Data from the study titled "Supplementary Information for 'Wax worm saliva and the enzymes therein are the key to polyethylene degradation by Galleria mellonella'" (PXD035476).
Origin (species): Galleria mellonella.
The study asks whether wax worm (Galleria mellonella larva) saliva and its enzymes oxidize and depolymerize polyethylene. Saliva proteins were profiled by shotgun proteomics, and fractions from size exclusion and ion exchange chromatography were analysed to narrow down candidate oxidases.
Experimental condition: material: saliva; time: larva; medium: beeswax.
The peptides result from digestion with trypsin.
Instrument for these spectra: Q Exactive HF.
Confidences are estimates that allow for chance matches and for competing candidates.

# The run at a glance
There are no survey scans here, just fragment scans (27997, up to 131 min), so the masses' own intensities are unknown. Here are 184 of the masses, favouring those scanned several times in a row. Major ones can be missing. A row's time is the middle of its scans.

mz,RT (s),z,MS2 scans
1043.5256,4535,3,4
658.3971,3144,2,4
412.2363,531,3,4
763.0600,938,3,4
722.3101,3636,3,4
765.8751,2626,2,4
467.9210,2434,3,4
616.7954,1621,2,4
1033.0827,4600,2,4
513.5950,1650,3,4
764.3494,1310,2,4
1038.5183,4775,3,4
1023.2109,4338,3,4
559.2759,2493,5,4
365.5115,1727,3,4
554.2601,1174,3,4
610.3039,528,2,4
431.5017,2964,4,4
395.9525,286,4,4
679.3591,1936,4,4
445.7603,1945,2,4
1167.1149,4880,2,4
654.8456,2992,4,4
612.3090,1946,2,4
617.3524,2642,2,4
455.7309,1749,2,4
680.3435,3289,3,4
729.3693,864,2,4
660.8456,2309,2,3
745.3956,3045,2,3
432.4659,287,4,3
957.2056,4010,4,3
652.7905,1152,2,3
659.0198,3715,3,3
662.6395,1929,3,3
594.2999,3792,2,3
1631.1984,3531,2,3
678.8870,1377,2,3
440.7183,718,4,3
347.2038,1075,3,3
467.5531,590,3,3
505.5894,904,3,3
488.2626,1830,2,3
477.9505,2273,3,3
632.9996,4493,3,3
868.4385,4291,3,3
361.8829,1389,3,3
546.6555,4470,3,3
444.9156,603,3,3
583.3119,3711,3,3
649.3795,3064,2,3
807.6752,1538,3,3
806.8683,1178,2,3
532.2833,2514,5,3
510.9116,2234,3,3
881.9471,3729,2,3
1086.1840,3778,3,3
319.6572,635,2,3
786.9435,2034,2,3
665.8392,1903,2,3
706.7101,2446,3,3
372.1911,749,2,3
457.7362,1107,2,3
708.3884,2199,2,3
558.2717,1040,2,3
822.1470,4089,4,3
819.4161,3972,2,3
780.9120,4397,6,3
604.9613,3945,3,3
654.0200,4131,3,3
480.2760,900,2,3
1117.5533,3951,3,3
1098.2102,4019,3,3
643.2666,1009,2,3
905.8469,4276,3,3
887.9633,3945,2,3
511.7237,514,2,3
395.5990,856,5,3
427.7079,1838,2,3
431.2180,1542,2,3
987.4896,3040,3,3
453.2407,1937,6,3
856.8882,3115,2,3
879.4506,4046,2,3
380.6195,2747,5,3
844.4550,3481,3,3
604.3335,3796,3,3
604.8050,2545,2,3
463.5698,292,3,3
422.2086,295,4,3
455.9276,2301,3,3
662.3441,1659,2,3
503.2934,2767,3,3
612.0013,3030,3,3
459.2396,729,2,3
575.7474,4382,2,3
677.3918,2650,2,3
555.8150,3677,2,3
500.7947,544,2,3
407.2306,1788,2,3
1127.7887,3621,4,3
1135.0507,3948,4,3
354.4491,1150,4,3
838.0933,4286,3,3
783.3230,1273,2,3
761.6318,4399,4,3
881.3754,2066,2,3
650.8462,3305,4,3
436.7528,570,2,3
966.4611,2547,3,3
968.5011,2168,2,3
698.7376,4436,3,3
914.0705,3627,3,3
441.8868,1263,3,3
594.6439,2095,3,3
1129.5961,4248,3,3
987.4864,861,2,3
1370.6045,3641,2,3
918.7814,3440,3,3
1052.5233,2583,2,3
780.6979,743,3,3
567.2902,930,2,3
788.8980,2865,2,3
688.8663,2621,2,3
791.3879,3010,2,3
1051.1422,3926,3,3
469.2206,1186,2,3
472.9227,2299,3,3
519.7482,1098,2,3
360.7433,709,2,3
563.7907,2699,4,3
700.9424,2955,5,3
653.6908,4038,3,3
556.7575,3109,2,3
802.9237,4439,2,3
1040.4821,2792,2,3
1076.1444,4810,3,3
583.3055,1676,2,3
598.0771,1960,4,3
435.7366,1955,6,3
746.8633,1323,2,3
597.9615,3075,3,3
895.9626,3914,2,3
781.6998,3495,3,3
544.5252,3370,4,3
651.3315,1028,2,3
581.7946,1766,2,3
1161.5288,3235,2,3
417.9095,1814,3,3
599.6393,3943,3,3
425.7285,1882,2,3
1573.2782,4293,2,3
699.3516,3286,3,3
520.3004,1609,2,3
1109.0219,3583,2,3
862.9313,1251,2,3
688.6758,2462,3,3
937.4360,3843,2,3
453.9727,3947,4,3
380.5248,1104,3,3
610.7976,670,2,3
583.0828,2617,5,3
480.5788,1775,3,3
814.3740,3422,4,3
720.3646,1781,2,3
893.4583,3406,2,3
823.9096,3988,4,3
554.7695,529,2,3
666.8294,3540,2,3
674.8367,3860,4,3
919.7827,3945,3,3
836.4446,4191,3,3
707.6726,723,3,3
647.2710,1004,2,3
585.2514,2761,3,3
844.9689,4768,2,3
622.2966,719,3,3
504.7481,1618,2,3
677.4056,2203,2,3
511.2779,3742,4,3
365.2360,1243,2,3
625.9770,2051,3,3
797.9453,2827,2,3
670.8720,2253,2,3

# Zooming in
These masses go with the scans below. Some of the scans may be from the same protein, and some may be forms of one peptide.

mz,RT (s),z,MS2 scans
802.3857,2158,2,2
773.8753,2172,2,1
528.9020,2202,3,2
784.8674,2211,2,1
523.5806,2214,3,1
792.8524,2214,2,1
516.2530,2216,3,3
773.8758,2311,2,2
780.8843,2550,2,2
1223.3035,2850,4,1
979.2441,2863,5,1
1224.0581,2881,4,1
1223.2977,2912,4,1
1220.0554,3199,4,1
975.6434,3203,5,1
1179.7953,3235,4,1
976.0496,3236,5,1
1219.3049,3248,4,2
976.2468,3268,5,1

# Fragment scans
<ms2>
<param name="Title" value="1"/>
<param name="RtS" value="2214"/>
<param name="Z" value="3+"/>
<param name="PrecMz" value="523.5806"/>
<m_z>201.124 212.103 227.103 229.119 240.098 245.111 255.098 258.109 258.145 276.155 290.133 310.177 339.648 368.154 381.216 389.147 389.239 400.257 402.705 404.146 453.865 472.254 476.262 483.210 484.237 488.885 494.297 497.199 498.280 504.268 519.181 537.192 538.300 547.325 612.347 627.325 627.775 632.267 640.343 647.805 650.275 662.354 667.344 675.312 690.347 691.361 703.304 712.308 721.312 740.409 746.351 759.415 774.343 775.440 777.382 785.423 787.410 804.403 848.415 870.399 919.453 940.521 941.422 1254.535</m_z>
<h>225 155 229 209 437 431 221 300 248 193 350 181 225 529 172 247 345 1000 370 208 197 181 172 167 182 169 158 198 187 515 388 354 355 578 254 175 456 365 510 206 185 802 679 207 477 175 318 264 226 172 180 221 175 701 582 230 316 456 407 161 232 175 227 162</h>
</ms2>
Leading candidate: EQQEIAASWDLEK with a sodium ion in place of a proton (+21.982 Da); the site is not settled
Estimated confidence: 90%
Fragment assignments: 777.38 is y6, 368.15 is b3-H2O, 504.27 is y4, 690.35 is y5, 240.10 is b2-H2O, 848.42 is y7, 519.18 is b4-H2O, 632.27 is b5-H2O, 537.19 is b4, 389.24 is y3, 703.30 is b6-H2O, 258.11 is b2, 258.15 is y2-H2O, 389.15 is SWD internal, 919.45 is y8, 721.31 is b6, 647.81 is y11-NH3++, 276.16 is y2, 650.28 is b5, 774.34 is b7-H2O

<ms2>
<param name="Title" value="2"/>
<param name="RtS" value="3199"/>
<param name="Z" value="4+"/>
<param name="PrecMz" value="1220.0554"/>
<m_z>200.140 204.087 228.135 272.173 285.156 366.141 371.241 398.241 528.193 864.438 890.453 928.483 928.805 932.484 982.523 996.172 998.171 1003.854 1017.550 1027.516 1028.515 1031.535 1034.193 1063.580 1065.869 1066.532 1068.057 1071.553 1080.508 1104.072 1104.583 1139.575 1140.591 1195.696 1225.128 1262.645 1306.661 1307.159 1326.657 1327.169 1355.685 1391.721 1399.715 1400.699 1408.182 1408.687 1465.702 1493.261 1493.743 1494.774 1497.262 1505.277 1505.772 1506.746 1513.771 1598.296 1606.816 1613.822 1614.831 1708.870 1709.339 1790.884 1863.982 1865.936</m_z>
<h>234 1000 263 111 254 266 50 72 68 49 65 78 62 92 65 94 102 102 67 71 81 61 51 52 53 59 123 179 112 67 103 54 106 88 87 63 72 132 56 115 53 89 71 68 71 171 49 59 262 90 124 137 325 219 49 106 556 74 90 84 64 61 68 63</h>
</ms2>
Leading candidate: NIGLYEN(+1866.69)ATAVHLTIQMLHNNYQVPR selected as M+1
Estimated confidence: 90%
Fragment assignments: 204.09 is oxonium HexNAc, 1606.82 is Y1++, 1505.77 is Y0++ iso1, 366.14 is oxonium HexHexNAc, 228.14 is b2, 285.16 is b3, 200.14 is a2, 1071.55 is Y1+++, 1505.28 is Y0++, 1307.16 is y22++ iso1, 1068.06 is y18++, 272.17 is y2, 1140.59 is y9, 1003.85 is Y0+++, 932.48 is y15++, 1614.83 is y13 iso1, 1391.72 is y24++, 1225.13 is y21++, 1708.87 is y14-H2O, 1028.52 is y8 iso1, 1613.82 is y13, 1306.66 is y22++, 398.24 is b4, 1399.72 is y11, 1027.52 is y8, 1863.98 is y15, 528.19 is oxonium Hex2HexNAc, 1017.55 is y17++, 890.45 is y7, 371.24 is y3

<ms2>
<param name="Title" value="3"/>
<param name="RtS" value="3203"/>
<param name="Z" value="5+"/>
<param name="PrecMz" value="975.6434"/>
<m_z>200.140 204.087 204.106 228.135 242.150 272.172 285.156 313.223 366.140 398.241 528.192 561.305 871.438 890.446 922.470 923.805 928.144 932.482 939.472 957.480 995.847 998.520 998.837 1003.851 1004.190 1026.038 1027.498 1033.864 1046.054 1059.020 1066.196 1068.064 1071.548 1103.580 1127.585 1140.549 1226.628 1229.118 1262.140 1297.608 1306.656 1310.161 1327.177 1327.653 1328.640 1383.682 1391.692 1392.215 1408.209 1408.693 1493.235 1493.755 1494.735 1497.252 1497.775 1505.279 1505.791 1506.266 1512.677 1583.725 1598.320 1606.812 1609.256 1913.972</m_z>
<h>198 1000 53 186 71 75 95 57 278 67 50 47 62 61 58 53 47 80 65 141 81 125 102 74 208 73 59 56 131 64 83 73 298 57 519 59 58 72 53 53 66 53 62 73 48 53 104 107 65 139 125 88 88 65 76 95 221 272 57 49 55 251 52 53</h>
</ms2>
Leading candidate: NIGLYEN(+1864.63)ATAVHLTIQMLHNNYQVPR
Estimated confidence: 90%
Fragment assignments: 204.09 is oxonium HexNAc, 1071.55 is Y1+++, 366.14 is oxonium HexHexNAc, 1606.81 is Y1++, 1505.79 is Y0++ iso1, 1004.19 is Y0+++ iso1, 200.14 is a2, 228.14 is b2, 285.16 is b3, 1505.28 is Y0++, 932.48 is y15++, 1497.78 is b14, 272.17 is y2, 1003.85 is Y0+++, 1068.06 is y18++, 242.15 is IQ internal, 398.24 is b4, 1306.66 is y22++, 871.44 is y22+++, 890.45 is y7, 1027.50 is y8, 1103.58 is y19++, 528.19 is oxonium Hex2HexNAc, 561.31 is b5, 928.14 is y24+++

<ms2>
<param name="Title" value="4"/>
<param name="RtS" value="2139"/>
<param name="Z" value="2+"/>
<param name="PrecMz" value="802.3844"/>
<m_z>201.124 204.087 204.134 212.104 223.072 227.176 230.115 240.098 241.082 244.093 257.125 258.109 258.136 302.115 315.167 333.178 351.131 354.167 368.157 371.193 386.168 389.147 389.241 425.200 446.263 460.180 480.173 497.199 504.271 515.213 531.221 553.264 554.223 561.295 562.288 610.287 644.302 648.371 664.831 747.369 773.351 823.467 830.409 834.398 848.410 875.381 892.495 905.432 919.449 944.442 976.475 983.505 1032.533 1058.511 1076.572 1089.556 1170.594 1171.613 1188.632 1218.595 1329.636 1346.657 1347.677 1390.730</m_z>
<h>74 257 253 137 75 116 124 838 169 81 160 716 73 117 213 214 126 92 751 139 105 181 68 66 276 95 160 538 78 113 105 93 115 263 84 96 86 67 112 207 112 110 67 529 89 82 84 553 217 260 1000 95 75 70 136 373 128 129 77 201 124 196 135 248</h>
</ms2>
Leading candidate: EQQEIAASWDLEK(+57.02)
Estimated confidence: 70%
Could also be: EQQEIAASWDLE(+57.02)K (5%)
The doubt is over which residue is modified.
Fragment assignments, taking the likeliest candidate: 976.48 is y8, 240.10 is b2-H2O, 368.16 is b3-H2O, 258.11 is b2, 905.43 is y7, 497.20 is b4-H2O, 834.40 is y6, 1089.56 is y9, 446.26 is y3, 561.30 is y4, 204.13 is y1, 333.18 is y2, 315.17 is y2-H2O, 747.37 is y5, 1218.60 is y10, 1346.66 is y11, 389.15 is SWD internal, 241.08 is b2-NH3, 257.13 is QQ internal, 371.19 is QEI internal, 1329.64 is y11-NH3, 230.12 is a2, 302.12 is WD internal, 515.21 is b4, 664.83 is y11-H2O++, 386.17 is b3, 610.29 is b5-H2O, 460.18 is ASWD internal

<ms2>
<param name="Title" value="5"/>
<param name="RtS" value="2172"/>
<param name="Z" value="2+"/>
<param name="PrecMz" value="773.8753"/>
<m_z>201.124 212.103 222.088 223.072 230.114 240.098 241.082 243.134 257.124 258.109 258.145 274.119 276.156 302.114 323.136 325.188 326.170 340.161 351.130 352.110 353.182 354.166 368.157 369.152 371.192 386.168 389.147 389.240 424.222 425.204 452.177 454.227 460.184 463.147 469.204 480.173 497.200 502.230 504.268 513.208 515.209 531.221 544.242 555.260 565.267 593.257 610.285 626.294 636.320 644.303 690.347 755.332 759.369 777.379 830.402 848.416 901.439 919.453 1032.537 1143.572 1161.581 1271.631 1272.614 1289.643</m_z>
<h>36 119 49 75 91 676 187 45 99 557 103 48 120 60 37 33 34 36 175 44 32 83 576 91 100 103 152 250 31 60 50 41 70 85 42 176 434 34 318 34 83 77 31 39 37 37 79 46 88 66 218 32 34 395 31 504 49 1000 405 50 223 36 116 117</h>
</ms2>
Compared with scan 1, the neutral mass is about 21.98 Da lighter. Shared peaks include that scan's b2, y2, y3, y4, y5, y6, y7 and y8. Moved by the same mass: scan 1's b4 to 515.21.
Leading candidate: EQQEIAASWDLEK
Estimated confidence: 99%
Fragment assignments: 919.45 is y8, 240.10 is b2-H2O, 368.16 is b3-H2O, 258.11 is b2, 848.42 is y7, 497.20 is b4-H2O, 1032.54 is y9, 777.38 is y6, 504.27 is y4, 389.24 is y3, 1161.58 is y10, 690.35 is y5, 241.08 is b2-NH3, 389.15 is SWD internal, 276.16 is y2, 1289.64 is y11, 1272.61 is y11-NH3, 258.15 is y2-H2O, 386.17 is b3, 371.19 is QEI internal, 257.12 is QQ internal, 230.11 is a2, 636.32 is y11-H2O++, 515.21 is b4, 610.29 is b5-H2O, 460.18 is ASWD internal, 302.11 is WD internal, 1143.57 is y10-H2O, 901.44 is y8-H2O, 274.12 is SW internal, 243.13 is EI internal, 1271.63 is y11-H2O, 759.37 is y6-H2O, 502.23 is SWDL internal, 353.18 is QEI-H2O internal, 544.24 is WDLE internal, 830.40 is y7-H2O

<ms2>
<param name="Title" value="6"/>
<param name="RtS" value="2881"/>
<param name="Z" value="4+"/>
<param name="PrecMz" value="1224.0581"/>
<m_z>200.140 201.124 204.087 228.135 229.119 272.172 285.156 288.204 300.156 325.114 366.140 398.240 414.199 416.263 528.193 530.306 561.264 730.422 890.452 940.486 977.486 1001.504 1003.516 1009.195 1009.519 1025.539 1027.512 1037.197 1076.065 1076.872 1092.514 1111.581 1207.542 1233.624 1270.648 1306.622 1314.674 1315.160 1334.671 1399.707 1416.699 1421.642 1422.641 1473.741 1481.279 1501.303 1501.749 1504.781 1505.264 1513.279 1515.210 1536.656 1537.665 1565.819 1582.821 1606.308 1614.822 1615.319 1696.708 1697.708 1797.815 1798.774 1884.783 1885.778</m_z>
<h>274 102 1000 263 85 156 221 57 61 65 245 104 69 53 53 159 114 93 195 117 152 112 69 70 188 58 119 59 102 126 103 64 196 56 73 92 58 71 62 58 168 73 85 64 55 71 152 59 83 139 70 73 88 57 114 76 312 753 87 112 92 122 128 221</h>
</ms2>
Leading candidate: NIGLYEN(+1866.69)ATAVHLTIQM(+15.99)LHNNYQVPR selected as M+1
Estimated confidence: 90%
Fragment assignments: 204.09 is oxonium HexNAc, 1615.32 is Y1++ iso1, 1614.82 is Y1++, 200.14 is a2, 228.14 is b2, 366.14 is oxonium HexHexNAc, 285.16 is b3, 890.45 is y7, 272.17 is y2, 1513.28 is Y0++, 1076.87 is Y1+++, 1027.51 is y8, 940.49 is y15++, 398.24 is b4, 1076.07 is y18++, 1306.62 is Y5+++, 1009.20 is Y0+++, 1111.58 is y19++, 1399.71 is y24++, 1025.54 is y17++, 1565.82 is y13-CH4SO, 528.19 is oxonium Hex2HexNAc

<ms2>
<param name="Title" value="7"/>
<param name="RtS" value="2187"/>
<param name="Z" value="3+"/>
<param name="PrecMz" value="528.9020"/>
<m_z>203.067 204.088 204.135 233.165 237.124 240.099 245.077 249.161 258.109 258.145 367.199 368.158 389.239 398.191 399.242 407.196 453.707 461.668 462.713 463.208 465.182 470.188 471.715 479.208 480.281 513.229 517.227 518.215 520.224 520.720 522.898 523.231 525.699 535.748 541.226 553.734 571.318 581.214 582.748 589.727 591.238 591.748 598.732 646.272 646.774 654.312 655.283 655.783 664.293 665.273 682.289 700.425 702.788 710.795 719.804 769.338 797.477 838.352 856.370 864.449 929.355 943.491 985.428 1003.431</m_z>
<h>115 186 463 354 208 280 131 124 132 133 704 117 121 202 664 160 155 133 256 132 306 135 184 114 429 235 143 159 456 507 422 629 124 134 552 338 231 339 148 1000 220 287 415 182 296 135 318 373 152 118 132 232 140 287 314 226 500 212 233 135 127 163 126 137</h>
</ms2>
Leading candidate: EQQEIAASWDLEK + a calcium ion in place of two protons (+37.947 Da) (site open)
Estimated confidence: 30%
Fragment assignments: 523.23 is precursor-NH3+++, 522.90 is precursor-H2O+++, 655.78 is y11-NH3++, 655.28 is y11-H2O++, 719.80 is y12-NH3++, 591.75 is y10-NH3++, 240.10 is b2-H2O, 664.29 is y11++, 535.75 is y9++, 258.15 is y2-H2O, 258.11 is b2, 389.24 is y3, 368.16 is b3-H2O, 479.21 is y8++

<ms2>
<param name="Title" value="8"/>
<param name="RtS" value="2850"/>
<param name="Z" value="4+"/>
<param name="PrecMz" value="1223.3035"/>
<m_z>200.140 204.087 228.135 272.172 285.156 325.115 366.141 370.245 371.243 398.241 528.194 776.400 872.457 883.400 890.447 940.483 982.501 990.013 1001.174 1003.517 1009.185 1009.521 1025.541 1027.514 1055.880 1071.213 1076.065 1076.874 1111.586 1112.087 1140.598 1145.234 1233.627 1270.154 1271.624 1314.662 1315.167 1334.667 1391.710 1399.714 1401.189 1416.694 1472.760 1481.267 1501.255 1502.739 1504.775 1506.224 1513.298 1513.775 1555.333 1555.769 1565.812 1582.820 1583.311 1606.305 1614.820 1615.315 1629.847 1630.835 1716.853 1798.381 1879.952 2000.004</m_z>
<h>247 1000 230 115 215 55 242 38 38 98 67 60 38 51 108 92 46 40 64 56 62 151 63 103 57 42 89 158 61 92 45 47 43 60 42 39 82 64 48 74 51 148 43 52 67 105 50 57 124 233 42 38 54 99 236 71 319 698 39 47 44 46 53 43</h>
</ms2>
Leading candidate: NIGLYEN(+1864.63)ATAVHLTIQM(+15.99)LHNNYQVPR
Estimated confidence: 90%
Fragment assignments: 204.09 is oxonium HexNAc, 1615.32 is Y1++ iso1, 1614.82 is Y1++, 200.14 is a2, 366.14 is oxonium HexHexNAc, 228.14 is b2, 285.16 is b3, 1076.87 is Y1+++, 1009.52 is Y0+++ iso1, 1513.30 is Y0++, 272.17 is y2, 890.45 is y7, 1027.51 is y8, 398.24 is b4, 940.48 is y15++, 1112.09 is y19++ iso1, 1076.07 is y18++, 1315.17 is y22++ iso1, 1399.71 is y24++, 528.19 is oxonium Hex2HexNAc, 1025.54 is y17++, 1009.19 is Y0+++, 1111.59 is y19++, 776.40 is y6, 1879.95 is y15, 1140.60 is y9, 990.01 is y16++, 1629.85 is y13, 1314.66 is y22++, 371.24 is y3, 370.25 is a4

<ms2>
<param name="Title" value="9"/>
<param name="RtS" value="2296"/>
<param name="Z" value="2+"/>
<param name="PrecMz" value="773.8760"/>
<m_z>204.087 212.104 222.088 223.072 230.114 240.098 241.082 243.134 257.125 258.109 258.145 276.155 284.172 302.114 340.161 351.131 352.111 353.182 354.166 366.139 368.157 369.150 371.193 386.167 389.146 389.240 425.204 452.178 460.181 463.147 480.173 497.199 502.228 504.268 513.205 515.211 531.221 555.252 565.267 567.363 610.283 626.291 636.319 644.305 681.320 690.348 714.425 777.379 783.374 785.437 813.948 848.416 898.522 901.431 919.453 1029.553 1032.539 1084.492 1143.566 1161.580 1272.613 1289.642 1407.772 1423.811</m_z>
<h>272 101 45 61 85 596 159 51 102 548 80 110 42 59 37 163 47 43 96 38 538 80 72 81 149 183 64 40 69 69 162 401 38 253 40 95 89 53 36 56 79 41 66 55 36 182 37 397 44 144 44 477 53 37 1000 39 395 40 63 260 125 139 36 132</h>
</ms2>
Same precursor as scan 5, but 2 min later. Recurring here: that scan's y4, y5, y6, y7, y8, y9, y10 and y11.
Leading candidate: EQQEIAASWDLEK
Estimated confidence: 99%
Fragment assignments: 919.45 is y8, 240.10 is b2-H2O, 258.11 is b2, 368.16 is b3-H2O, 848.42 is y7, 497.20 is b4-H2O, 777.38 is y6, 1032.54 is y9, 1161.58 is y10, 504.27 is y4, 389.24 is y3, 690.35 is y5, 241.08 is b2-NH3, 389.15 is SWD internal, 1289.64 is y11, 1272.61 is y11-NH3, 276.16 is y2, 257.13 is QQ internal, 515.21 is b4, 230.11 is a2, 386.17 is b3, 258.15 is y2-H2O, 610.28 is b5-H2O, 371.19 is QEI internal, 460.18 is ASWD internal, 636.32 is y11-H2O++, 1143.57 is y10-H2O, 302.11 is WD internal, 243.13 is EI internal, 353.18 is QEI-H2O internal, 502.23 is SWDL internal, 681.32 is b6-H2O

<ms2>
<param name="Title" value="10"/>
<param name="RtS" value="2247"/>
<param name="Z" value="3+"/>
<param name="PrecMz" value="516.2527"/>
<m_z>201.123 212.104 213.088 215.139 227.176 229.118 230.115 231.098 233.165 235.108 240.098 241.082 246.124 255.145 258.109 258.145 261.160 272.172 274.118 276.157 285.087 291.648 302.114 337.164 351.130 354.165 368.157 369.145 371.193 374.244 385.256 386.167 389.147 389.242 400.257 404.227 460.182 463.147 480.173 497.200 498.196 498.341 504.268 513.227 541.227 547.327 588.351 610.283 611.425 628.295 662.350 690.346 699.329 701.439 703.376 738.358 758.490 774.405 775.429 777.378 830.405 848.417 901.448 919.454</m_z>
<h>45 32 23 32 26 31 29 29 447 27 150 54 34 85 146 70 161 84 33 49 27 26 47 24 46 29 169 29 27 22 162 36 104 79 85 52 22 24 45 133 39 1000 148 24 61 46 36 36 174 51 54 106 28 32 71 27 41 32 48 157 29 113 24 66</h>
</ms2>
The same neutral mass as scan 5, at another charge. Recurring here: that scan's b3, y2, y3, y4, y5, y6, y7 and y8.
Leading candidate: EQQEIAASWDLEK
Estimated confidence: 99%
Fragment assignments: 368.16 is b3-H2O, 777.38 is y6, 240.10 is b2-H2O, 504.27 is y4, 258.11 is b2, 497.20 is b4-H2O, 848.42 is y7, 690.35 is y5, 389.15 is SWD internal, 389.24 is y3, 258.15 is y2-H2O, 919.45 is y8, 241.08 is b2-NH3, 628.30 is b5, 276.16 is y2, 386.17 is b3, 610.28 is b5-H2O, 830.41 is y7-H2O, 230.12 is a2, 369.15 is b3-NH3, 699.33 is b6, 371.19 is QEI internal, 337.16 is y5-NH3++, 901.45 is y8-H2O, 460.18 is ASWD internal

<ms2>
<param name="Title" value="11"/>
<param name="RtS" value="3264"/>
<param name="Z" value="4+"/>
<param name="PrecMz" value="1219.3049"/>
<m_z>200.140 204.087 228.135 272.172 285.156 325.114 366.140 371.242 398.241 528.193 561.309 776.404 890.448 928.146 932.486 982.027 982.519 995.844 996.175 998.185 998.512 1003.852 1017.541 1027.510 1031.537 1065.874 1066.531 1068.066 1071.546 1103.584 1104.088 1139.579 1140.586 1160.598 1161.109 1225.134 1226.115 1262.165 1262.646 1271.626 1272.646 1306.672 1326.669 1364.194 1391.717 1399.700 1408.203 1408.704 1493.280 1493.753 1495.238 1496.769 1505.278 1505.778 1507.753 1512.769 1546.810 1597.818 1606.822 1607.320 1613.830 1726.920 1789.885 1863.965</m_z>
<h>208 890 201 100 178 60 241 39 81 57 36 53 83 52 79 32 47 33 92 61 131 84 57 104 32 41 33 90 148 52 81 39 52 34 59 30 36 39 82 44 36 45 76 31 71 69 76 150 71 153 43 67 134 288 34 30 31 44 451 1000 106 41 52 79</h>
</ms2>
Leading candidate: NIGLYEN(+1864.63)ATAVHLTIQMLHNNYQVPR
Estimated confidence: 90%
Fragment assignments: 1607.32 is Y1++ iso1, 204.09 is oxonium HexNAc, 1606.82 is Y1++, 1505.78 is Y0++ iso1, 366.14 is oxonium HexHexNAc, 200.14 is a2, 228.14 is b2, 285.16 is b3, 1071.55 is Y1+++, 1505.28 is Y0++, 1613.83 is y13, 1027.51 is y8, 272.17 is y2, 1068.07 is y18++, 1003.85 is Y0+++, 890.45 is y7, 1104.09 is y19++ iso1, 398.24 is b4, 932.49 is y15++, 1863.97 is y15, 1391.72 is y24++, 1399.70 is y11, 1161.11 is y20++ iso1, 1017.54 is y17++, 528.19 is oxonium Hex2HexNAc, 776.40 is y6, 1140.59 is y9, 928.15 is y24+++, 1103.58 is y19++, 1306.67 is y22++, 1271.63 is y10, 1726.92 is y14, 371.24 is y3, 561.31 is b5, 1160.60 is y20++, 982.03 is y16++, 1512.77 is y12, 1225.13 is y21++

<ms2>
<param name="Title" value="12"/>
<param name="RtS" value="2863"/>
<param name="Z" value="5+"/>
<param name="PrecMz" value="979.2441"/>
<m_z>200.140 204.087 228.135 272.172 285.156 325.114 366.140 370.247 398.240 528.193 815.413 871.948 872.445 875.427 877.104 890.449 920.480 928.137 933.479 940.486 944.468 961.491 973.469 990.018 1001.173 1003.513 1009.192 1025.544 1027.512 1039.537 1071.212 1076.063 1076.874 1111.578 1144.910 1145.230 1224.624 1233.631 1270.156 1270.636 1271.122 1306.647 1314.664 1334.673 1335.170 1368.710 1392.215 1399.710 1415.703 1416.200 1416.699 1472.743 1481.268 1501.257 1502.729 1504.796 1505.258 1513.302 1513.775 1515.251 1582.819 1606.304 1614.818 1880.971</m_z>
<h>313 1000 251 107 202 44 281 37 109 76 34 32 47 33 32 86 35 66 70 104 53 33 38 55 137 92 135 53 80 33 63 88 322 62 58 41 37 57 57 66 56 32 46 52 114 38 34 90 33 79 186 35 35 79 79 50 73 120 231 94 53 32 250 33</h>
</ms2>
Leading candidate: NIGLYENATAVHLTIQM(+15.99)LHNNYQVPR carrying about 1867 Da of N-glycan of unsettled composition
Estimated confidence: 90%
Fragment assignments: 204.09 is oxonium HexNAc, 1076.87 is Y1+++, 200.14 is a2, 366.14 is oxonium HexHexNAc, 228.14 is b2, 1614.82 is Y1++, 285.16 is b3, 1009.19 is Y0+++, 398.24 is b4, 272.17 is y2, 940.49 is y15++, 1399.71 is y24++, 1076.06 is y18++, 890.45 is y7, 1027.51 is y8, 528.19 is oxonium Hex2HexNAc, 933.48 is y24+++, 1111.58 is y19++, 990.02 is y16++, 1025.54 is y17++, 872.45 is y14++ iso1, 1314.66 is y22++, 370.25 is a4, 815.41 is y13++, 875.43 is b8, 871.95 is y14++

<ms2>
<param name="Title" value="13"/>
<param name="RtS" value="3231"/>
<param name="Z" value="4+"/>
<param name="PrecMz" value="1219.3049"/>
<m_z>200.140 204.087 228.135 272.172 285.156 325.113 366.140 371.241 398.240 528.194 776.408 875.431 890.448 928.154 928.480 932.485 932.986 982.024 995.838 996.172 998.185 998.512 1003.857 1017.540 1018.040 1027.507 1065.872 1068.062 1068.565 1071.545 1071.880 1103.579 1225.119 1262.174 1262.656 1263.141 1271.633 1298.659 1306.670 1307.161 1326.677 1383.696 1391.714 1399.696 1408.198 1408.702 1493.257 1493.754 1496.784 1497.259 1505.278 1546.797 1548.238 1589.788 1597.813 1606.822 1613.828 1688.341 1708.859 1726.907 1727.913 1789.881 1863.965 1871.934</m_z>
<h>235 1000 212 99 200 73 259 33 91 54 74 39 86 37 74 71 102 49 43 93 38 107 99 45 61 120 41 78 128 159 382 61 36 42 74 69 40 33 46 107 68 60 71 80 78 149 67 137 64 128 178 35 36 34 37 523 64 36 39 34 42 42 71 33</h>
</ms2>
Leading candidate: NIGLYEN(+1864.63)ATAVHLTIQMLHNNYQVPR
Estimated confidence: 90%
Fragment assignments: 204.09 is oxonium HexNAc, 1606.82 is Y1++, 1071.88 is Y1+++ iso1, 366.14 is oxonium HexHexNAc, 200.14 is a2, 228.14 is b2, 285.16 is b3, 1505.28 is Y0++, 1071.55 is Y1+++, 1068.57 is y18++ iso1, 1027.51 is y8, 1307.16 is y22++ iso1, 932.99 is y15++ iso1, 272.17 is y2, 1003.86 is Y0+++, 398.24 is b4, 890.45 is y7, 1399.70 is y11, 1068.06 is y18++, 776.41 is y6, 1863.97 is y15, 932.49 is y15++, 1391.71 is y24++, 1613.83 is y13, 1103.58 is y19++, 1018.04 is y17++ iso1, 528.19 is oxonium Hex2HexNAc, 982.02 is y16++, 1306.67 is y22++, 1017.54 is y17++, 1727.91 is y14 iso1, 1271.63 is y10, 875.43 is b8, 928.15 is y24+++, 1225.12 is y21++, 1726.91 is y14, 371.24 is y3

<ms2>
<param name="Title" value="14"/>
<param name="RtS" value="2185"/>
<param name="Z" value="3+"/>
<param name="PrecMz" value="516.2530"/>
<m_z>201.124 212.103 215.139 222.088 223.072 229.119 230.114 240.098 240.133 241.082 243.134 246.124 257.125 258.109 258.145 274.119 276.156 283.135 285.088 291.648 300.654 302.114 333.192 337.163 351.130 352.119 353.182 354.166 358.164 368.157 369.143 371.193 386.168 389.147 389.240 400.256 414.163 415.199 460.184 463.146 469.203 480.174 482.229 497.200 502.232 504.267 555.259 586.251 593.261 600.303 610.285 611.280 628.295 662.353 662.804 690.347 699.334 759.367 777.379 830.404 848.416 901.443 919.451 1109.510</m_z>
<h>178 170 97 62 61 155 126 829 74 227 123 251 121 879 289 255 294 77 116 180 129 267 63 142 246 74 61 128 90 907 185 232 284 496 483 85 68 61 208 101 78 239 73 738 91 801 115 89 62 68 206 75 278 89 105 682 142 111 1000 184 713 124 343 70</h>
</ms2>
Same neutral mass as scan 9, at another charge, but 2 min earlier. Recurring here: that scan's b3, y2, y3, y4, y5, y6, y7 and y8.
Leading candidate: EQQEIAASWDLEK
Estimated confidence: 99%
Fragment assignments: 777.38 is y6, 368.16 is b3-H2O, 258.11 is b2, 240.10 is b2-H2O, 504.27 is y4, 497.20 is b4-H2O, 848.42 is y7, 690.35 is y5, 389.15 is SWD internal, 389.24 is y3, 919.45 is y8, 276.16 is y2, 258.15 is y2-H2O, 386.17 is b3, 628.30 is b5, 302.11 is WD internal, 274.12 is SW internal, 246.12 is SW-CO internal, 371.19 is QEI internal, 241.08 is b2-NH3, 460.18 is ASWD internal, 610.29 is b5-H2O, 369.14 is b3-NH3, 830.40 is y7-H2O, 201.12 is DL-CO internal, 229.12 is DL internal, 337.16 is y5-NH3++, 699.33 is b6, 230.11 is a2, 901.44 is y8-H2O, 243.13 is EI internal, 257.13 is QQ internal, 759.37 is y6-H2O, 215.14 is EI-CO internal, 502.23 is SWDL internal, 358.16 is DLE internal, 600.30 is a5, 415.20 is WDL internal, 353.18 is QEI-H2O internal

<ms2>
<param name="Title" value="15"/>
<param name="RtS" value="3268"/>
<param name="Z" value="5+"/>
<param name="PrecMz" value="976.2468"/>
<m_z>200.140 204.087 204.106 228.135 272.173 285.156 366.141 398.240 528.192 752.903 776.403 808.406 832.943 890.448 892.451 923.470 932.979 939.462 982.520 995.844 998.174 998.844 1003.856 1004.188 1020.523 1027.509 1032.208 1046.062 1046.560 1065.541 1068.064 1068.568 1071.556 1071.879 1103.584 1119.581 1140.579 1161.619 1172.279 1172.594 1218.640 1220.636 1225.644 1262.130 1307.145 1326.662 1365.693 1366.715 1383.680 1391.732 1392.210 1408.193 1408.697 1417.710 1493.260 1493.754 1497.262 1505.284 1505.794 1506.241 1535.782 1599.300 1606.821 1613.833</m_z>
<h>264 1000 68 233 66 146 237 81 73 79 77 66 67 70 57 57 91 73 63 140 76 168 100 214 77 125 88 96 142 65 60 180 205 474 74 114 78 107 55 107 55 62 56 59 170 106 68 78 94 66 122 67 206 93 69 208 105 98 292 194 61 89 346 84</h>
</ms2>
Leading candidate: NIGLYEN(+1866.69)ATAVHLTIQMLHNNYQVPR selected as M+1
Estimated confidence: 90%
Fragment assignments: 204.09 is oxonium HexNAc, 1606.82 is Y1++, 1505.79 is Y0++ iso1, 200.14 is a2, 366.14 is oxonium HexHexNAc, 228.14 is b2, 1004.19 is Y0+++ iso1, 1071.56 is Y1+++, 1068.57 is y18++ iso1, 285.16 is b3, 1027.51 is y8, 1003.86 is Y0+++, 1505.28 is Y0++, 1613.83 is y13, 398.24 is b4, 776.40 is y6, 1103.58 is y19++, 528.19 is oxonium Hex2HexNAc, 890.45 is y7, 272.17 is y2, 1068.06 is y18++

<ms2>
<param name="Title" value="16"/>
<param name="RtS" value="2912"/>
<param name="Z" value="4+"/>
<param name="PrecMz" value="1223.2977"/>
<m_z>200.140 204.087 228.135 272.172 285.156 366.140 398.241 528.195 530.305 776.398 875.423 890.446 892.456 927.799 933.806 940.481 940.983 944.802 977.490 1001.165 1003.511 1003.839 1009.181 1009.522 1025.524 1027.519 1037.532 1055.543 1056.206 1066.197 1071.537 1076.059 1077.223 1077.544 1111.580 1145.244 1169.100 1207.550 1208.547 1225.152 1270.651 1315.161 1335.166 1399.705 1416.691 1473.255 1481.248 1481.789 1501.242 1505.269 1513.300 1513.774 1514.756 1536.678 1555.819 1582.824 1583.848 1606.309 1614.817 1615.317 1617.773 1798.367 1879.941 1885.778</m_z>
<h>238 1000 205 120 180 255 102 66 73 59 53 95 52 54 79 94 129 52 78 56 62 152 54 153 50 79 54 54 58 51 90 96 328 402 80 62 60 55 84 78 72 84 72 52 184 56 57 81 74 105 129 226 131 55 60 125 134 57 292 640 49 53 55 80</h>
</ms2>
Leading candidate: NIGLYEN(+1864.63)ATAVHLTIQM(+15.99)LHNNYQVPR
Estimated confidence: 90%
Fragment assignments: 204.09 is oxonium HexNAc, 1615.32 is Y1++ iso1, 1614.82 is Y1++, 366.14 is oxonium HexHexNAc, 200.14 is a2, 228.14 is b2, 285.16 is b3, 1009.52 is Y0+++ iso1, 940.98 is y15++ iso1, 272.17 is y2, 398.24 is b4, 1076.06 is y18++, 890.45 is y7, 940.48 is y15++, 1111.58 is y19++, 1027.52 is y8, 528.20 is oxonium Hex2HexNAc, 776.40 is y6, 1879.94 is y15, 1009.18 is Y0+++, 875.42 is b8, 1399.71 is y24++, 1025.52 is y17++

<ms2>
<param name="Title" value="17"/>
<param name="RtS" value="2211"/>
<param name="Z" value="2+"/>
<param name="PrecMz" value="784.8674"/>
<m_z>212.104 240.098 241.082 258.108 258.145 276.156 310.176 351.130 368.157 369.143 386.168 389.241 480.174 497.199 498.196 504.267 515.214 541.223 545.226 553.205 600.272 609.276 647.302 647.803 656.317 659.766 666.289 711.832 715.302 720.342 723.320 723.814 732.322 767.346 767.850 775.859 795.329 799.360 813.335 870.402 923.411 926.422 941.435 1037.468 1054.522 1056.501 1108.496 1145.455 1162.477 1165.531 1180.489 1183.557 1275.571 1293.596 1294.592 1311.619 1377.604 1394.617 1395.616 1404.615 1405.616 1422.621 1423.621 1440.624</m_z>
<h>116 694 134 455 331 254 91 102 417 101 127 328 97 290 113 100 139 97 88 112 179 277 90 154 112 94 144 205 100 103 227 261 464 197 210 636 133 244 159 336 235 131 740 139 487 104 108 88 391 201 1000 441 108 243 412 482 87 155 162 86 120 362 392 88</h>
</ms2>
The same neutral mass and time as scan 1, whose b2, y2, y3 and y4 recur. So it is probably the same peptide, although on its own this scan gives no match.
Leading candidate: no reliable match

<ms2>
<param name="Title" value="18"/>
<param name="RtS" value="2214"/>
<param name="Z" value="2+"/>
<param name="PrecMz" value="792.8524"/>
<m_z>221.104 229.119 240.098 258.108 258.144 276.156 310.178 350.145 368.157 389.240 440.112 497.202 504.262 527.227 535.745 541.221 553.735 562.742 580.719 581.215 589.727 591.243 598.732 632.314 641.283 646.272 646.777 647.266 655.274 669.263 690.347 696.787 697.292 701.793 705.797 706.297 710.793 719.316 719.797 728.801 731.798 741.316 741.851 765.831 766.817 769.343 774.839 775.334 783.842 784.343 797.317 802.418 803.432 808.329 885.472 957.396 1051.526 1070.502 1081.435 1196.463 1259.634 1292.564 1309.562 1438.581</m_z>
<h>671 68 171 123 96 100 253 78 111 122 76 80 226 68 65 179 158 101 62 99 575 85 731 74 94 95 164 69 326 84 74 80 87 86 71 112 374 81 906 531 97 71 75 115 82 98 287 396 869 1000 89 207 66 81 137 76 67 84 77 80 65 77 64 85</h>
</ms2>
Leading candidate: unidentified

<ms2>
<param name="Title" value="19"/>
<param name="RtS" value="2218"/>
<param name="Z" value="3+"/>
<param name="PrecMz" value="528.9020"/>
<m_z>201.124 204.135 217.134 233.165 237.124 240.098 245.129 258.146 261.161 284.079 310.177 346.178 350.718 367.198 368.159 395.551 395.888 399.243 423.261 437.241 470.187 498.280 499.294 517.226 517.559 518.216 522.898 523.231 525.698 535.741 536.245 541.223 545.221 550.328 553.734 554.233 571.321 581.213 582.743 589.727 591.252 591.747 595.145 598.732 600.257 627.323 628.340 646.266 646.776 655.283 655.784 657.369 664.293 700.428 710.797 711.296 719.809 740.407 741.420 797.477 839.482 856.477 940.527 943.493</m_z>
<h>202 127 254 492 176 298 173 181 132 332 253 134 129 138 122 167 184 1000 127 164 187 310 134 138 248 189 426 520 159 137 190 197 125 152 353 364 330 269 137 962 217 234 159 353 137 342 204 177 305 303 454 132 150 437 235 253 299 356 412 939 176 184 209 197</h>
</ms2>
Leading candidate: EQQEIAASWDLEK with a calcium ion in place of two protons (+37.947 Da) (unlocalised)
Estimated confidence: 35%
Fragment assignments: 523.23 is precursor-NH3+++, 655.78 is y11-NH3++, 522.90 is precursor-H2O+++, 655.28 is y11-H2O++, 719.81 is y12-NH3++, 240.10 is b2-H2O, 591.75 is y10-NH3++, 591.25 is y10-H2O++, 258.15 is y2-H2O, 664.29 is y11++, 600.26 is y10++, 535.74 is y9++, 368.16 is b3-H2O

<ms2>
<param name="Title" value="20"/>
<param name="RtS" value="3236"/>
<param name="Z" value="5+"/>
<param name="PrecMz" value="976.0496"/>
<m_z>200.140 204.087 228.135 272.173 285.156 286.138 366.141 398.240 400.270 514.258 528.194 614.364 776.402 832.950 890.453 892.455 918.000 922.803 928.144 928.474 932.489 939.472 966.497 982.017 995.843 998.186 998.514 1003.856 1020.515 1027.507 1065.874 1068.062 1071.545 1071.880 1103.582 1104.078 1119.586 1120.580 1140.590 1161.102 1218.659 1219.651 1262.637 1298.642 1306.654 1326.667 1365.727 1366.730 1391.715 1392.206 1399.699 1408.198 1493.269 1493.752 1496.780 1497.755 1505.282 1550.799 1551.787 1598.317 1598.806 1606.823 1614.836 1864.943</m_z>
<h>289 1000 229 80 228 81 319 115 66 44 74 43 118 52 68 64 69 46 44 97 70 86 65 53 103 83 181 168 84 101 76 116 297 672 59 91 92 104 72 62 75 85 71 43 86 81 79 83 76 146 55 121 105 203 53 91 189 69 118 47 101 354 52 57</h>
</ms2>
Leading candidate: NIGLYEN(+1866.69)ATAVHLTIQMLHNNYQVPR
Estimated confidence: 90%
Fragment assignments: 204.09 is oxonium HexNAc, 1071.88 is Y1+++ iso1, 1606.82 is Y1++, 366.14 is oxonium HexHexNAc, 1071.55 is Y1+++, 200.14 is a2, 228.14 is b2, 285.16 is b3, 1505.28 is Y0++, 1003.86 is Y0+++, 1392.21 is y24++ iso1, 776.40 is y6, 1068.06 is y18++, 398.24 is b4, 1027.51 is y8, 928.47 is y24+++ iso1, 1104.08 is y19++ iso1, 1497.76 is b14, 1306.65 is y22++, 272.17 is y2, 1391.72 is y24++, 528.19 is oxonium Hex2HexNAc, 1140.59 is y9, 932.49 is y15++, 890.45 is y7, 1103.58 is y19++, 1399.70 is y11, 982.02 is y16++, 928.14 is y24+++, 514.26 is y8++

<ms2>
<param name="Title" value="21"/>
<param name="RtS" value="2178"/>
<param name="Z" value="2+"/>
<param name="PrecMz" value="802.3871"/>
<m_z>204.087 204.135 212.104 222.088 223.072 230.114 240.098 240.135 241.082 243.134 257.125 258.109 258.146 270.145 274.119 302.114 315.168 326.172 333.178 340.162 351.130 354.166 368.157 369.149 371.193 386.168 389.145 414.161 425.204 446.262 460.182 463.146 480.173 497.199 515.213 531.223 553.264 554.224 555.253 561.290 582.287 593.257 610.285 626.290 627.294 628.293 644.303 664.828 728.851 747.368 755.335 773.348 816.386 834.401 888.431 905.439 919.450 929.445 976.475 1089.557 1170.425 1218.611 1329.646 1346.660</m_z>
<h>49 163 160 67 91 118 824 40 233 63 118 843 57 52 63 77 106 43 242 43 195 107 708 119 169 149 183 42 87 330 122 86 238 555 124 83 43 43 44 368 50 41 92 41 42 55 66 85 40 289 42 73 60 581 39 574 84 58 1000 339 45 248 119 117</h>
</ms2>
Compared with scan 9, this peptide measures about 57.02 Da heavier. Shared peaks include that scan's b2, b3 and b4. Moved by the same mass: scan 9's y2 to 333.18, y3 to 446.26, y4 to 561.29, y5 to 747.37, y6 to 834.40.
Leading candidate: EQQEIAASWDLEK(+57.02)
Estimated confidence: 70%
Fragment assignments: 976.48 is y8, 258.11 is b2, 240.10 is b2-H2O, 368.16 is b3-H2O, 834.40 is y6, 905.44 is y7, 497.20 is b4-H2O, 561.29 is y4, 1089.56 is y9, 446.26 is y3, 747.37 is y5, 1218.61 is y10, 333.18 is y2, 241.08 is b2-NH3, 389.15 is SWD internal, 371.19 is QEI internal, 204.14 is y1, 386.17 is b3, 515.21 is b4, 460.18 is ASWD internal, 1329.65 is y11-NH3, 257.13 is QQ internal, 230.11 is a2, 1346.66 is y11, 315.17 is y2-H2O, 610.29 is b5-H2O, 664.83 is y11-H2O++, 302.11 is WD internal, 243.13 is EI internal, 274.12 is SW internal, 816.39 is y6-H2O, 628.29 is b5

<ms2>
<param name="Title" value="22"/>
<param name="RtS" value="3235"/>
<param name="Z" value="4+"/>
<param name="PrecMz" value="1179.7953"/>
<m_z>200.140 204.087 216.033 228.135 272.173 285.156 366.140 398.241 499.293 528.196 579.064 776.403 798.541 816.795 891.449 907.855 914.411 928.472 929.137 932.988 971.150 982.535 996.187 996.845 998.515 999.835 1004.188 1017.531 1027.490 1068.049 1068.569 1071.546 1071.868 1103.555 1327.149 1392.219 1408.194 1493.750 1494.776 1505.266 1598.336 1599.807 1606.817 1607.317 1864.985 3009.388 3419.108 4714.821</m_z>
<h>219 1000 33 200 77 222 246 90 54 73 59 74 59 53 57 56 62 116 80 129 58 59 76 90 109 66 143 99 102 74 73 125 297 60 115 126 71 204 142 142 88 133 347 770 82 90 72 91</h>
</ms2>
Leading candidate: NIGLYEN(+1704.63)ATAVHLTIQMLHNNYQVPR selected as M+2
Estimated confidence: 90%
Fragment assignments: 204.09 is oxonium HexNAc, 1607.32 is Y1++ iso1, 1606.82 is Y1++, 366.14 is oxonium HexHexNAc, 285.16 is b3, 200.14 is a2, 228.14 is b2, 1505.27 is Y0++, 1071.55 is Y1+++, 1027.49 is y8, 1017.53 is y17++, 398.24 is b4, 272.17 is y2, 776.40 is y6, 1068.05 is y18++, 528.20 is oxonium Hex2HexNAc, 499.29 is y4

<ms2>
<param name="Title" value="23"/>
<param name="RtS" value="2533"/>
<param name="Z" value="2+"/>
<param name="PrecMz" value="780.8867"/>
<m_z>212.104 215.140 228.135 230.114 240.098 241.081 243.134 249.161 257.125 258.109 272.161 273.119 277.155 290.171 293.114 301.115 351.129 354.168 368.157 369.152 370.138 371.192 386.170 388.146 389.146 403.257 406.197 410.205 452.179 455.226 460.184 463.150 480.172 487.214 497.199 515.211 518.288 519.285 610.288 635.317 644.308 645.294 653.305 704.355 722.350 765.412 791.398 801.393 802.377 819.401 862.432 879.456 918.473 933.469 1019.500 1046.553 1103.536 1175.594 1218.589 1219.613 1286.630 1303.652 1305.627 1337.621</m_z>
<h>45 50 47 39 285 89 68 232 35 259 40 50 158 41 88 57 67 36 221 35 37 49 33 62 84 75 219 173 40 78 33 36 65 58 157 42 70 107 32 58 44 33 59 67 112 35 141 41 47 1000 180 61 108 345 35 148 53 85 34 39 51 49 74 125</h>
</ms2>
Against scan 9, the neutral mass is about 14.02 Da heavier. Recurring here: that scan's b2, b3 and b4. Moved by the same mass: scan 9's y2 to 290.17, y3 to 403.26, y4 to 518.29, y6 to 791.40, y7 to 862.43.
Leading candidate: EQQEIAASWDLE(+14.02)K
Estimated confidence: 90%
Fragment assignments: 933.47 is y8, 240.10 is b2-H2O, 258.11 is b2, 368.16 is b3-H2O, 862.43 is y7, 497.20 is b4-H2O, 1046.55 is y9, 791.40 is y6, 241.08 is b2-NH3, 1175.59 is y10, 389.15 is SWD internal, 403.26 is y3, 518.29 is y4, 487.21 is a4, 1286.63 is y11-NH3, 1303.65 is y11, 371.19 is QEI internal, 515.21 is b4, 290.17 is y2, 272.16 is y2-H2O, 230.11 is a2, 460.18 is ASWD internal, 386.17 is b3, 610.29 is b5-H2O

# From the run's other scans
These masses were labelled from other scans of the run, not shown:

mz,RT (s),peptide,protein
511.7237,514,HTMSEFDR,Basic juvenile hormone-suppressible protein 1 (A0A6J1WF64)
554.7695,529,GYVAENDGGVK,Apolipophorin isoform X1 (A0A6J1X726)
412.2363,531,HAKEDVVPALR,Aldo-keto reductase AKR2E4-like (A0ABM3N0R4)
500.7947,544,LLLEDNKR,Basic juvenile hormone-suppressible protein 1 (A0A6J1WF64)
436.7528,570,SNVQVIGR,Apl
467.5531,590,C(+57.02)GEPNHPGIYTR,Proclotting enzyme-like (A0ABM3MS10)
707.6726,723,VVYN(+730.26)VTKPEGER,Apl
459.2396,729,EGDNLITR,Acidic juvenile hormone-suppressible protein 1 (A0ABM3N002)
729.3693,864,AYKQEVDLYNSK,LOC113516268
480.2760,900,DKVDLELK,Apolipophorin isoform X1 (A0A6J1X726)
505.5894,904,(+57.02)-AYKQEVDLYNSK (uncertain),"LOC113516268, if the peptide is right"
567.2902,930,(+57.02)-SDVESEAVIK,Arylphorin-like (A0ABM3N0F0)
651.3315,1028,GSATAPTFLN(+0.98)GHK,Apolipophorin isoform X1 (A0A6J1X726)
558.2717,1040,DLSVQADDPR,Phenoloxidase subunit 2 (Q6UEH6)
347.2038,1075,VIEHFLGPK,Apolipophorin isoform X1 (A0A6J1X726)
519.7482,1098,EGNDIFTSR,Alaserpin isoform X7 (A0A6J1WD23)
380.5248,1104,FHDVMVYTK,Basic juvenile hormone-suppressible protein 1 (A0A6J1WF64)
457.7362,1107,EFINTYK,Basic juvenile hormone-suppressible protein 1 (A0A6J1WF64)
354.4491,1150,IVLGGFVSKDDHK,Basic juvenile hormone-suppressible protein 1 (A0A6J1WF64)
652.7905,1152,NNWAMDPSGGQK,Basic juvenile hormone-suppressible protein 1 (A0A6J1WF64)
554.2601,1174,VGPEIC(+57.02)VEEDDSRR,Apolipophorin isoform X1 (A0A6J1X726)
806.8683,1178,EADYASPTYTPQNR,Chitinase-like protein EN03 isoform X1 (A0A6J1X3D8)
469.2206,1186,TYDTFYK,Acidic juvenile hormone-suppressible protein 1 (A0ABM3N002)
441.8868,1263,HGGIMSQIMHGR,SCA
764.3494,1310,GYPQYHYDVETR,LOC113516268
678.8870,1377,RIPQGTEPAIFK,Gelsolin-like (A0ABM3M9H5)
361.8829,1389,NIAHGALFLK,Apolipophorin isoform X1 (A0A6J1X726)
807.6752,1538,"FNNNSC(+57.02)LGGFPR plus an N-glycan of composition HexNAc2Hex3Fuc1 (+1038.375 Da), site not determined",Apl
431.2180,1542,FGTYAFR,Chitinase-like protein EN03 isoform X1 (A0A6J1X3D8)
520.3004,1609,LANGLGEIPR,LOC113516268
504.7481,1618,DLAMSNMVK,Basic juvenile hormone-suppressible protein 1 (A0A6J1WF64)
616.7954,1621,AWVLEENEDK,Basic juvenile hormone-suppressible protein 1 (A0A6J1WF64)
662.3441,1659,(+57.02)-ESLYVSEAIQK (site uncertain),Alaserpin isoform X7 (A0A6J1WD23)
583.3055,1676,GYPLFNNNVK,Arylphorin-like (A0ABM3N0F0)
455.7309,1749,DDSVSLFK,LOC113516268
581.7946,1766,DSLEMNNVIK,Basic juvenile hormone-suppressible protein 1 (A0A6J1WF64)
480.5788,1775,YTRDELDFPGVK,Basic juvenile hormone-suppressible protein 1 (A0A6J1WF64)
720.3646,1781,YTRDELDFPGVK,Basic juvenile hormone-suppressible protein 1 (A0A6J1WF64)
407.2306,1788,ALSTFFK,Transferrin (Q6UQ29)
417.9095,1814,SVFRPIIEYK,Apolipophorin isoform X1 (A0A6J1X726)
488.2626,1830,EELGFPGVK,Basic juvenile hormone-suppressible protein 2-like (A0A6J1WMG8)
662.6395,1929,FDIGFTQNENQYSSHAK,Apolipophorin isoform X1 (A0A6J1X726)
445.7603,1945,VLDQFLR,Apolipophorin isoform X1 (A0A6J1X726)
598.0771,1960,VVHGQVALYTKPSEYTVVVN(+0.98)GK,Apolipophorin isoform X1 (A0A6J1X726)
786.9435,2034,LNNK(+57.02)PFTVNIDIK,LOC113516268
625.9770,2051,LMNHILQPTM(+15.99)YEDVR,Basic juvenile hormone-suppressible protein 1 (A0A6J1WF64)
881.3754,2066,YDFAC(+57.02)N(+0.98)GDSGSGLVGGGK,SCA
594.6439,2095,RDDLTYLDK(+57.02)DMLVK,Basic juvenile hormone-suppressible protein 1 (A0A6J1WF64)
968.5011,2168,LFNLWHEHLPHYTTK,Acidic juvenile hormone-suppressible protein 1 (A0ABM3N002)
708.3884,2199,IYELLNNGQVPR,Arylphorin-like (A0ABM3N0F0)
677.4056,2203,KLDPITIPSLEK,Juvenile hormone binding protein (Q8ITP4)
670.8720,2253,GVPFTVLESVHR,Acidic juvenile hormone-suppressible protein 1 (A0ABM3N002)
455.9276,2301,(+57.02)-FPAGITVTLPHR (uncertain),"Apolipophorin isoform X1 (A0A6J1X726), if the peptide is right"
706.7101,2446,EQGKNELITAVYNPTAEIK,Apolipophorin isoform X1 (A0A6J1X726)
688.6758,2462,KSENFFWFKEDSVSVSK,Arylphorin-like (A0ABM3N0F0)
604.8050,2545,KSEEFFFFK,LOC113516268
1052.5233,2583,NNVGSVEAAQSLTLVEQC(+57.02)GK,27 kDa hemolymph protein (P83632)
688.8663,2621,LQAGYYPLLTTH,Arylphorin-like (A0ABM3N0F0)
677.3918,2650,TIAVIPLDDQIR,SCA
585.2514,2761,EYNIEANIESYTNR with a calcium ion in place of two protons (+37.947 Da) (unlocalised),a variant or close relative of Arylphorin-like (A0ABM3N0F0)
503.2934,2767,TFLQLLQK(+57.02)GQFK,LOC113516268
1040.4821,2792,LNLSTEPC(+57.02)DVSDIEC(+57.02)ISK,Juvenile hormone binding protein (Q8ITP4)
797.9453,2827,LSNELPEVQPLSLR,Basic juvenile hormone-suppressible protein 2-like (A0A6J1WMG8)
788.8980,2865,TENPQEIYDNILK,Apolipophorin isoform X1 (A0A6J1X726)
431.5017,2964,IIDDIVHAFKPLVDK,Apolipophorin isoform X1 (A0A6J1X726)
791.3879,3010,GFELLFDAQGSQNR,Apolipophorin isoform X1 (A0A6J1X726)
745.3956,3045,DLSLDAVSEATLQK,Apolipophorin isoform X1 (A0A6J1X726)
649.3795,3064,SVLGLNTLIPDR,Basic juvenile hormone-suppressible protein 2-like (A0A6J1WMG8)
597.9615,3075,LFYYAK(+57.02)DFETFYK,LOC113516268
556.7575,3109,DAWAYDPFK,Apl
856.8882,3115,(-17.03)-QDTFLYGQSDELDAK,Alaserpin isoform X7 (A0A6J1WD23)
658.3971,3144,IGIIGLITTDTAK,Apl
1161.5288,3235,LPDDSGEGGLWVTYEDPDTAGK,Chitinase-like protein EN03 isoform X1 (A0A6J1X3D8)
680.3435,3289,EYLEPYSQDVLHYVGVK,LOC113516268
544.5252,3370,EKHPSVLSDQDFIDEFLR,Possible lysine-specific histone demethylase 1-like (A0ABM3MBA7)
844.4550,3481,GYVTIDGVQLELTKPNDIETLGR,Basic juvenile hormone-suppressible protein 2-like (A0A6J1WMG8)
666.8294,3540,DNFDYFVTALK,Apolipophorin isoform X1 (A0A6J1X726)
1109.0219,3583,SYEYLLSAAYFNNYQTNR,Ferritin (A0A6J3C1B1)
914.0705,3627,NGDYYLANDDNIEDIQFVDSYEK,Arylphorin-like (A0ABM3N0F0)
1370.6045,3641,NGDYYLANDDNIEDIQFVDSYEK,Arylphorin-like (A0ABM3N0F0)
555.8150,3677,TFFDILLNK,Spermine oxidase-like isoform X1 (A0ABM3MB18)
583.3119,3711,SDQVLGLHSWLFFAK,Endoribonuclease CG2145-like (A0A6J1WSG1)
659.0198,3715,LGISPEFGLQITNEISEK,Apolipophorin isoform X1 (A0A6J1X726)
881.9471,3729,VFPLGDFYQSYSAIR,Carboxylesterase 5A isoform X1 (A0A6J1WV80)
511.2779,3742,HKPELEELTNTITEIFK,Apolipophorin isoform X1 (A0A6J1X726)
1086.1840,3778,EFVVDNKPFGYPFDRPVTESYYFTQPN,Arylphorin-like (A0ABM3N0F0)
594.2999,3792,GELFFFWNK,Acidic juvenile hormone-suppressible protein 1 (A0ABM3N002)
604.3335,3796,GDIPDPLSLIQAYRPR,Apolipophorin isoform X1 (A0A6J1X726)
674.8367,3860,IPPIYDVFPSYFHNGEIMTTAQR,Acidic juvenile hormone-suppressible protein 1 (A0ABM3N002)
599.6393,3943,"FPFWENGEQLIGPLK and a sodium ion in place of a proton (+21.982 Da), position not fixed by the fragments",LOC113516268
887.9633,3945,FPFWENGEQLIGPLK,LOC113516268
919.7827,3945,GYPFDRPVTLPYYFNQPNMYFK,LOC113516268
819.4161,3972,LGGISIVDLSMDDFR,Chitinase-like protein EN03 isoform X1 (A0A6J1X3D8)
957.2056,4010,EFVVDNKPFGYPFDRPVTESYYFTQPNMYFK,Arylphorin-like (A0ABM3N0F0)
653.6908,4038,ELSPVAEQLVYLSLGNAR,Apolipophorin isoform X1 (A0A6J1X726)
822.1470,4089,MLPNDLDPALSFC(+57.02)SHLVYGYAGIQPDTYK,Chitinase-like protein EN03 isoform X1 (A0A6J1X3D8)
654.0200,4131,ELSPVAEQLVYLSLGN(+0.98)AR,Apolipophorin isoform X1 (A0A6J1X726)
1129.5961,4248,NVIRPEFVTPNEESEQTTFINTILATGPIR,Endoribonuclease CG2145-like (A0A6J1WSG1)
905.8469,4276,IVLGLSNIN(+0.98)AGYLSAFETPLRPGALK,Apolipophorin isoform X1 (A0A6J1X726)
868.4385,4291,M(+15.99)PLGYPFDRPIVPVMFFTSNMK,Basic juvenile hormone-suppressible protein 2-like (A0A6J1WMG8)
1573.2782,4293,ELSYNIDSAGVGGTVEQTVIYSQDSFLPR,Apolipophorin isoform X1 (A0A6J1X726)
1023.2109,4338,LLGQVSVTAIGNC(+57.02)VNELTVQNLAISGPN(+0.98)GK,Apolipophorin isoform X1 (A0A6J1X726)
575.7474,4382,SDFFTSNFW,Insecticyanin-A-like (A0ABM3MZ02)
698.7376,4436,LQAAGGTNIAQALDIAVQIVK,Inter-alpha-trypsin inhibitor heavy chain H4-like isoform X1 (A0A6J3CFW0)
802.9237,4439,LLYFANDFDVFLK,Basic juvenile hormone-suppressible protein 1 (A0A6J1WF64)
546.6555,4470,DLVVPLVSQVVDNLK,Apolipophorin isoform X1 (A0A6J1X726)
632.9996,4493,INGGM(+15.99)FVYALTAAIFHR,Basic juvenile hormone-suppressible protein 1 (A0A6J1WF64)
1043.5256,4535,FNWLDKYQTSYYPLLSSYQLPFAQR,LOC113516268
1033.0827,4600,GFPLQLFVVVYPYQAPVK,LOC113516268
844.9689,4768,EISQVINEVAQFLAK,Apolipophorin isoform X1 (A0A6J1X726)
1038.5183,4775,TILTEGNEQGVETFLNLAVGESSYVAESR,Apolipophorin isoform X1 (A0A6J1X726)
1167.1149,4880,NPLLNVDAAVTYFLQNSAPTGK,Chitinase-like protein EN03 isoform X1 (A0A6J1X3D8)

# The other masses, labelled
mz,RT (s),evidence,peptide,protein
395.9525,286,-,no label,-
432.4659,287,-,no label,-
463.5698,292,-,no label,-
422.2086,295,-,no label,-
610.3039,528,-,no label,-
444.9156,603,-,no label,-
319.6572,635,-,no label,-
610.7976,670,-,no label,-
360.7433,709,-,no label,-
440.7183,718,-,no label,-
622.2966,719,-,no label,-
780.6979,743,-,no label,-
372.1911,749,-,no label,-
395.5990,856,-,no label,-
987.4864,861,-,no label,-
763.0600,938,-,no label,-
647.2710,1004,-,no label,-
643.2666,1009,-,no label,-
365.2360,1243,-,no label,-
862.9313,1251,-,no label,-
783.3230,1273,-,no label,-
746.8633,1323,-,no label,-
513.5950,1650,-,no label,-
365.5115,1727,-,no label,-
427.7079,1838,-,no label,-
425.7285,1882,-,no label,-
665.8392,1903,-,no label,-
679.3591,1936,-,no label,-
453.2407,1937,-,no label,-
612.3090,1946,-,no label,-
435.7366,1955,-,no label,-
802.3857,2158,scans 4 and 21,EQQEIAASWDLEK(+57.02) (uncertain),"Acidic juvenile hormone-suppressible protein 1 (A0ABM3N002), if the peptide is right"
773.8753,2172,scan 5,EQQEIAASWDLEK,Acidic juvenile hormone-suppressible protein 1 (A0ABM3N002)
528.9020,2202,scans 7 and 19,"EQQEIAASWDLEK and a calcium ion in place of two protons (+37.947 Da), position not fixed by the fragments (only a guess)","Acidic juvenile hormone-suppressible protein 1 (A0ABM3N002), if the peptide is right"
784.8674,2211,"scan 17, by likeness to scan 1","EQQEIAASWDLEK and a sodium ion in place of a proton (+21.982 Da), position not fixed by the fragments",Acidic juvenile hormone-suppressible protein 1 (A0ABM3N002)
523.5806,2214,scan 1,"EQQEIAASWDLEK, carrying a sodium ion in place of a proton (+21.982 Da) at an undetermined site",Acidic juvenile hormone-suppressible protein 1 (A0ABM3N002)
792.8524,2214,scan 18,no label,-
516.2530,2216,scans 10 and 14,EQQEIAASWDLEK,Acidic juvenile hormone-suppressible protein 1 (A0ABM3N002)
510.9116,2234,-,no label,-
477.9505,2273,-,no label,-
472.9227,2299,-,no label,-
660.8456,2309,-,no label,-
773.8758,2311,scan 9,EQQEIAASWDLEK,Acidic juvenile hormone-suppressible protein 1 (A0ABM3N002)
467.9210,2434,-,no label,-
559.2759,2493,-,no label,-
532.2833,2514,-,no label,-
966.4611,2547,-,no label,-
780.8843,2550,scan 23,EQQEIAASWDLE(+14.02)K,Acidic juvenile hormone-suppressible protein 1 (A0ABM3N002)
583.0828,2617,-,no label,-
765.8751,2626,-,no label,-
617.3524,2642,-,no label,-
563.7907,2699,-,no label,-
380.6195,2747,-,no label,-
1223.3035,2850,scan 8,NIGLYEN(+1864.63)ATAVHLTIQM(+15.99)LHNNYQVPR,Acidic juvenile hormone-suppressible protein 1 (A0ABM3N002)
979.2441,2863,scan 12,NIGLYENATAVHLTIQM(+15.99)LHNNYQVPR plus an N-glycan near 1867 Da; its composition is open,Acidic juvenile hormone-suppressible protein 1 (A0ABM3N002)
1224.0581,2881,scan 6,NIGLYEN(+1866.69)ATAVHLTIQM(+15.99)LHNNYQVPR selected as M+1,Acidic juvenile hormone-suppressible protein 1 (A0ABM3N002)
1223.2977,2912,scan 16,NIGLYEN(+1864.63)ATAVHLTIQM(+15.99)LHNNYQVPR,Acidic juvenile hormone-suppressible protein 1 (A0ABM3N002)
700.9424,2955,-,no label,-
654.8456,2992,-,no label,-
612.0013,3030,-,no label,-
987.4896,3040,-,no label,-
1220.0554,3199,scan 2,NIGLYEN(+1866.69)ATAVHLTIQMLHNNYQVPR selected as M+1,Acidic juvenile hormone-suppressible protein 1 (A0ABM3N002)
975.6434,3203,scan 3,NIGLYEN(+1864.63)ATAVHLTIQMLHNNYQVPR,Acidic juvenile hormone-suppressible protein 1 (A0ABM3N002)
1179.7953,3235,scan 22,NIGLYEN(+1704.63)ATAVHLTIQMLHNNYQVPR selected as M+2,Acidic juvenile hormone-suppressible protein 1 (A0ABM3N002)
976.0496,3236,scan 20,NIGLYEN(+1866.69)ATAVHLTIQMLHNNYQVPR,Acidic juvenile hormone-suppressible protein 1 (A0ABM3N002)
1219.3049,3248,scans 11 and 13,NIGLYEN(+1864.63)ATAVHLTIQMLHNNYQVPR,Acidic juvenile hormone-suppressible protein 1 (A0ABM3N002)
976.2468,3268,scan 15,NIGLYEN(+1866.69)ATAVHLTIQMLHNNYQVPR selected as M+1,Acidic juvenile hormone-suppressible protein 1 (A0ABM3N002)
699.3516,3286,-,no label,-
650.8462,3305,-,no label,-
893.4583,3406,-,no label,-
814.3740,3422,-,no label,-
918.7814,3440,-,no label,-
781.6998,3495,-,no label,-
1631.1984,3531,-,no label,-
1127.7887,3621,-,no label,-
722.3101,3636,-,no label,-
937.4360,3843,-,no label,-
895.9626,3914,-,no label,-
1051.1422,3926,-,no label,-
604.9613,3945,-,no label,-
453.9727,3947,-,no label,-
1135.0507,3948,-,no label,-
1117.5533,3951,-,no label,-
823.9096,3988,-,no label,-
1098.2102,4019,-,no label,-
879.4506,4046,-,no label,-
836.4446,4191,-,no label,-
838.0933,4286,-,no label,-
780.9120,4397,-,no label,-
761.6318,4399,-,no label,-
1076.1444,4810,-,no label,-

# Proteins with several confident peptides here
- Scans 1, 2, 3, 5, 6, 8, 9, 10, 11, 12, 13, 14, 15, 16, 20, 22 and 23: 2 peptides of Acidic juvenile hormone-suppressible protein 1 (LOC113516266, A0ABM3N002). These scans cover residues 54-92 of its 706 residues. Scans 4, 7, 19 and 21 may belong here too.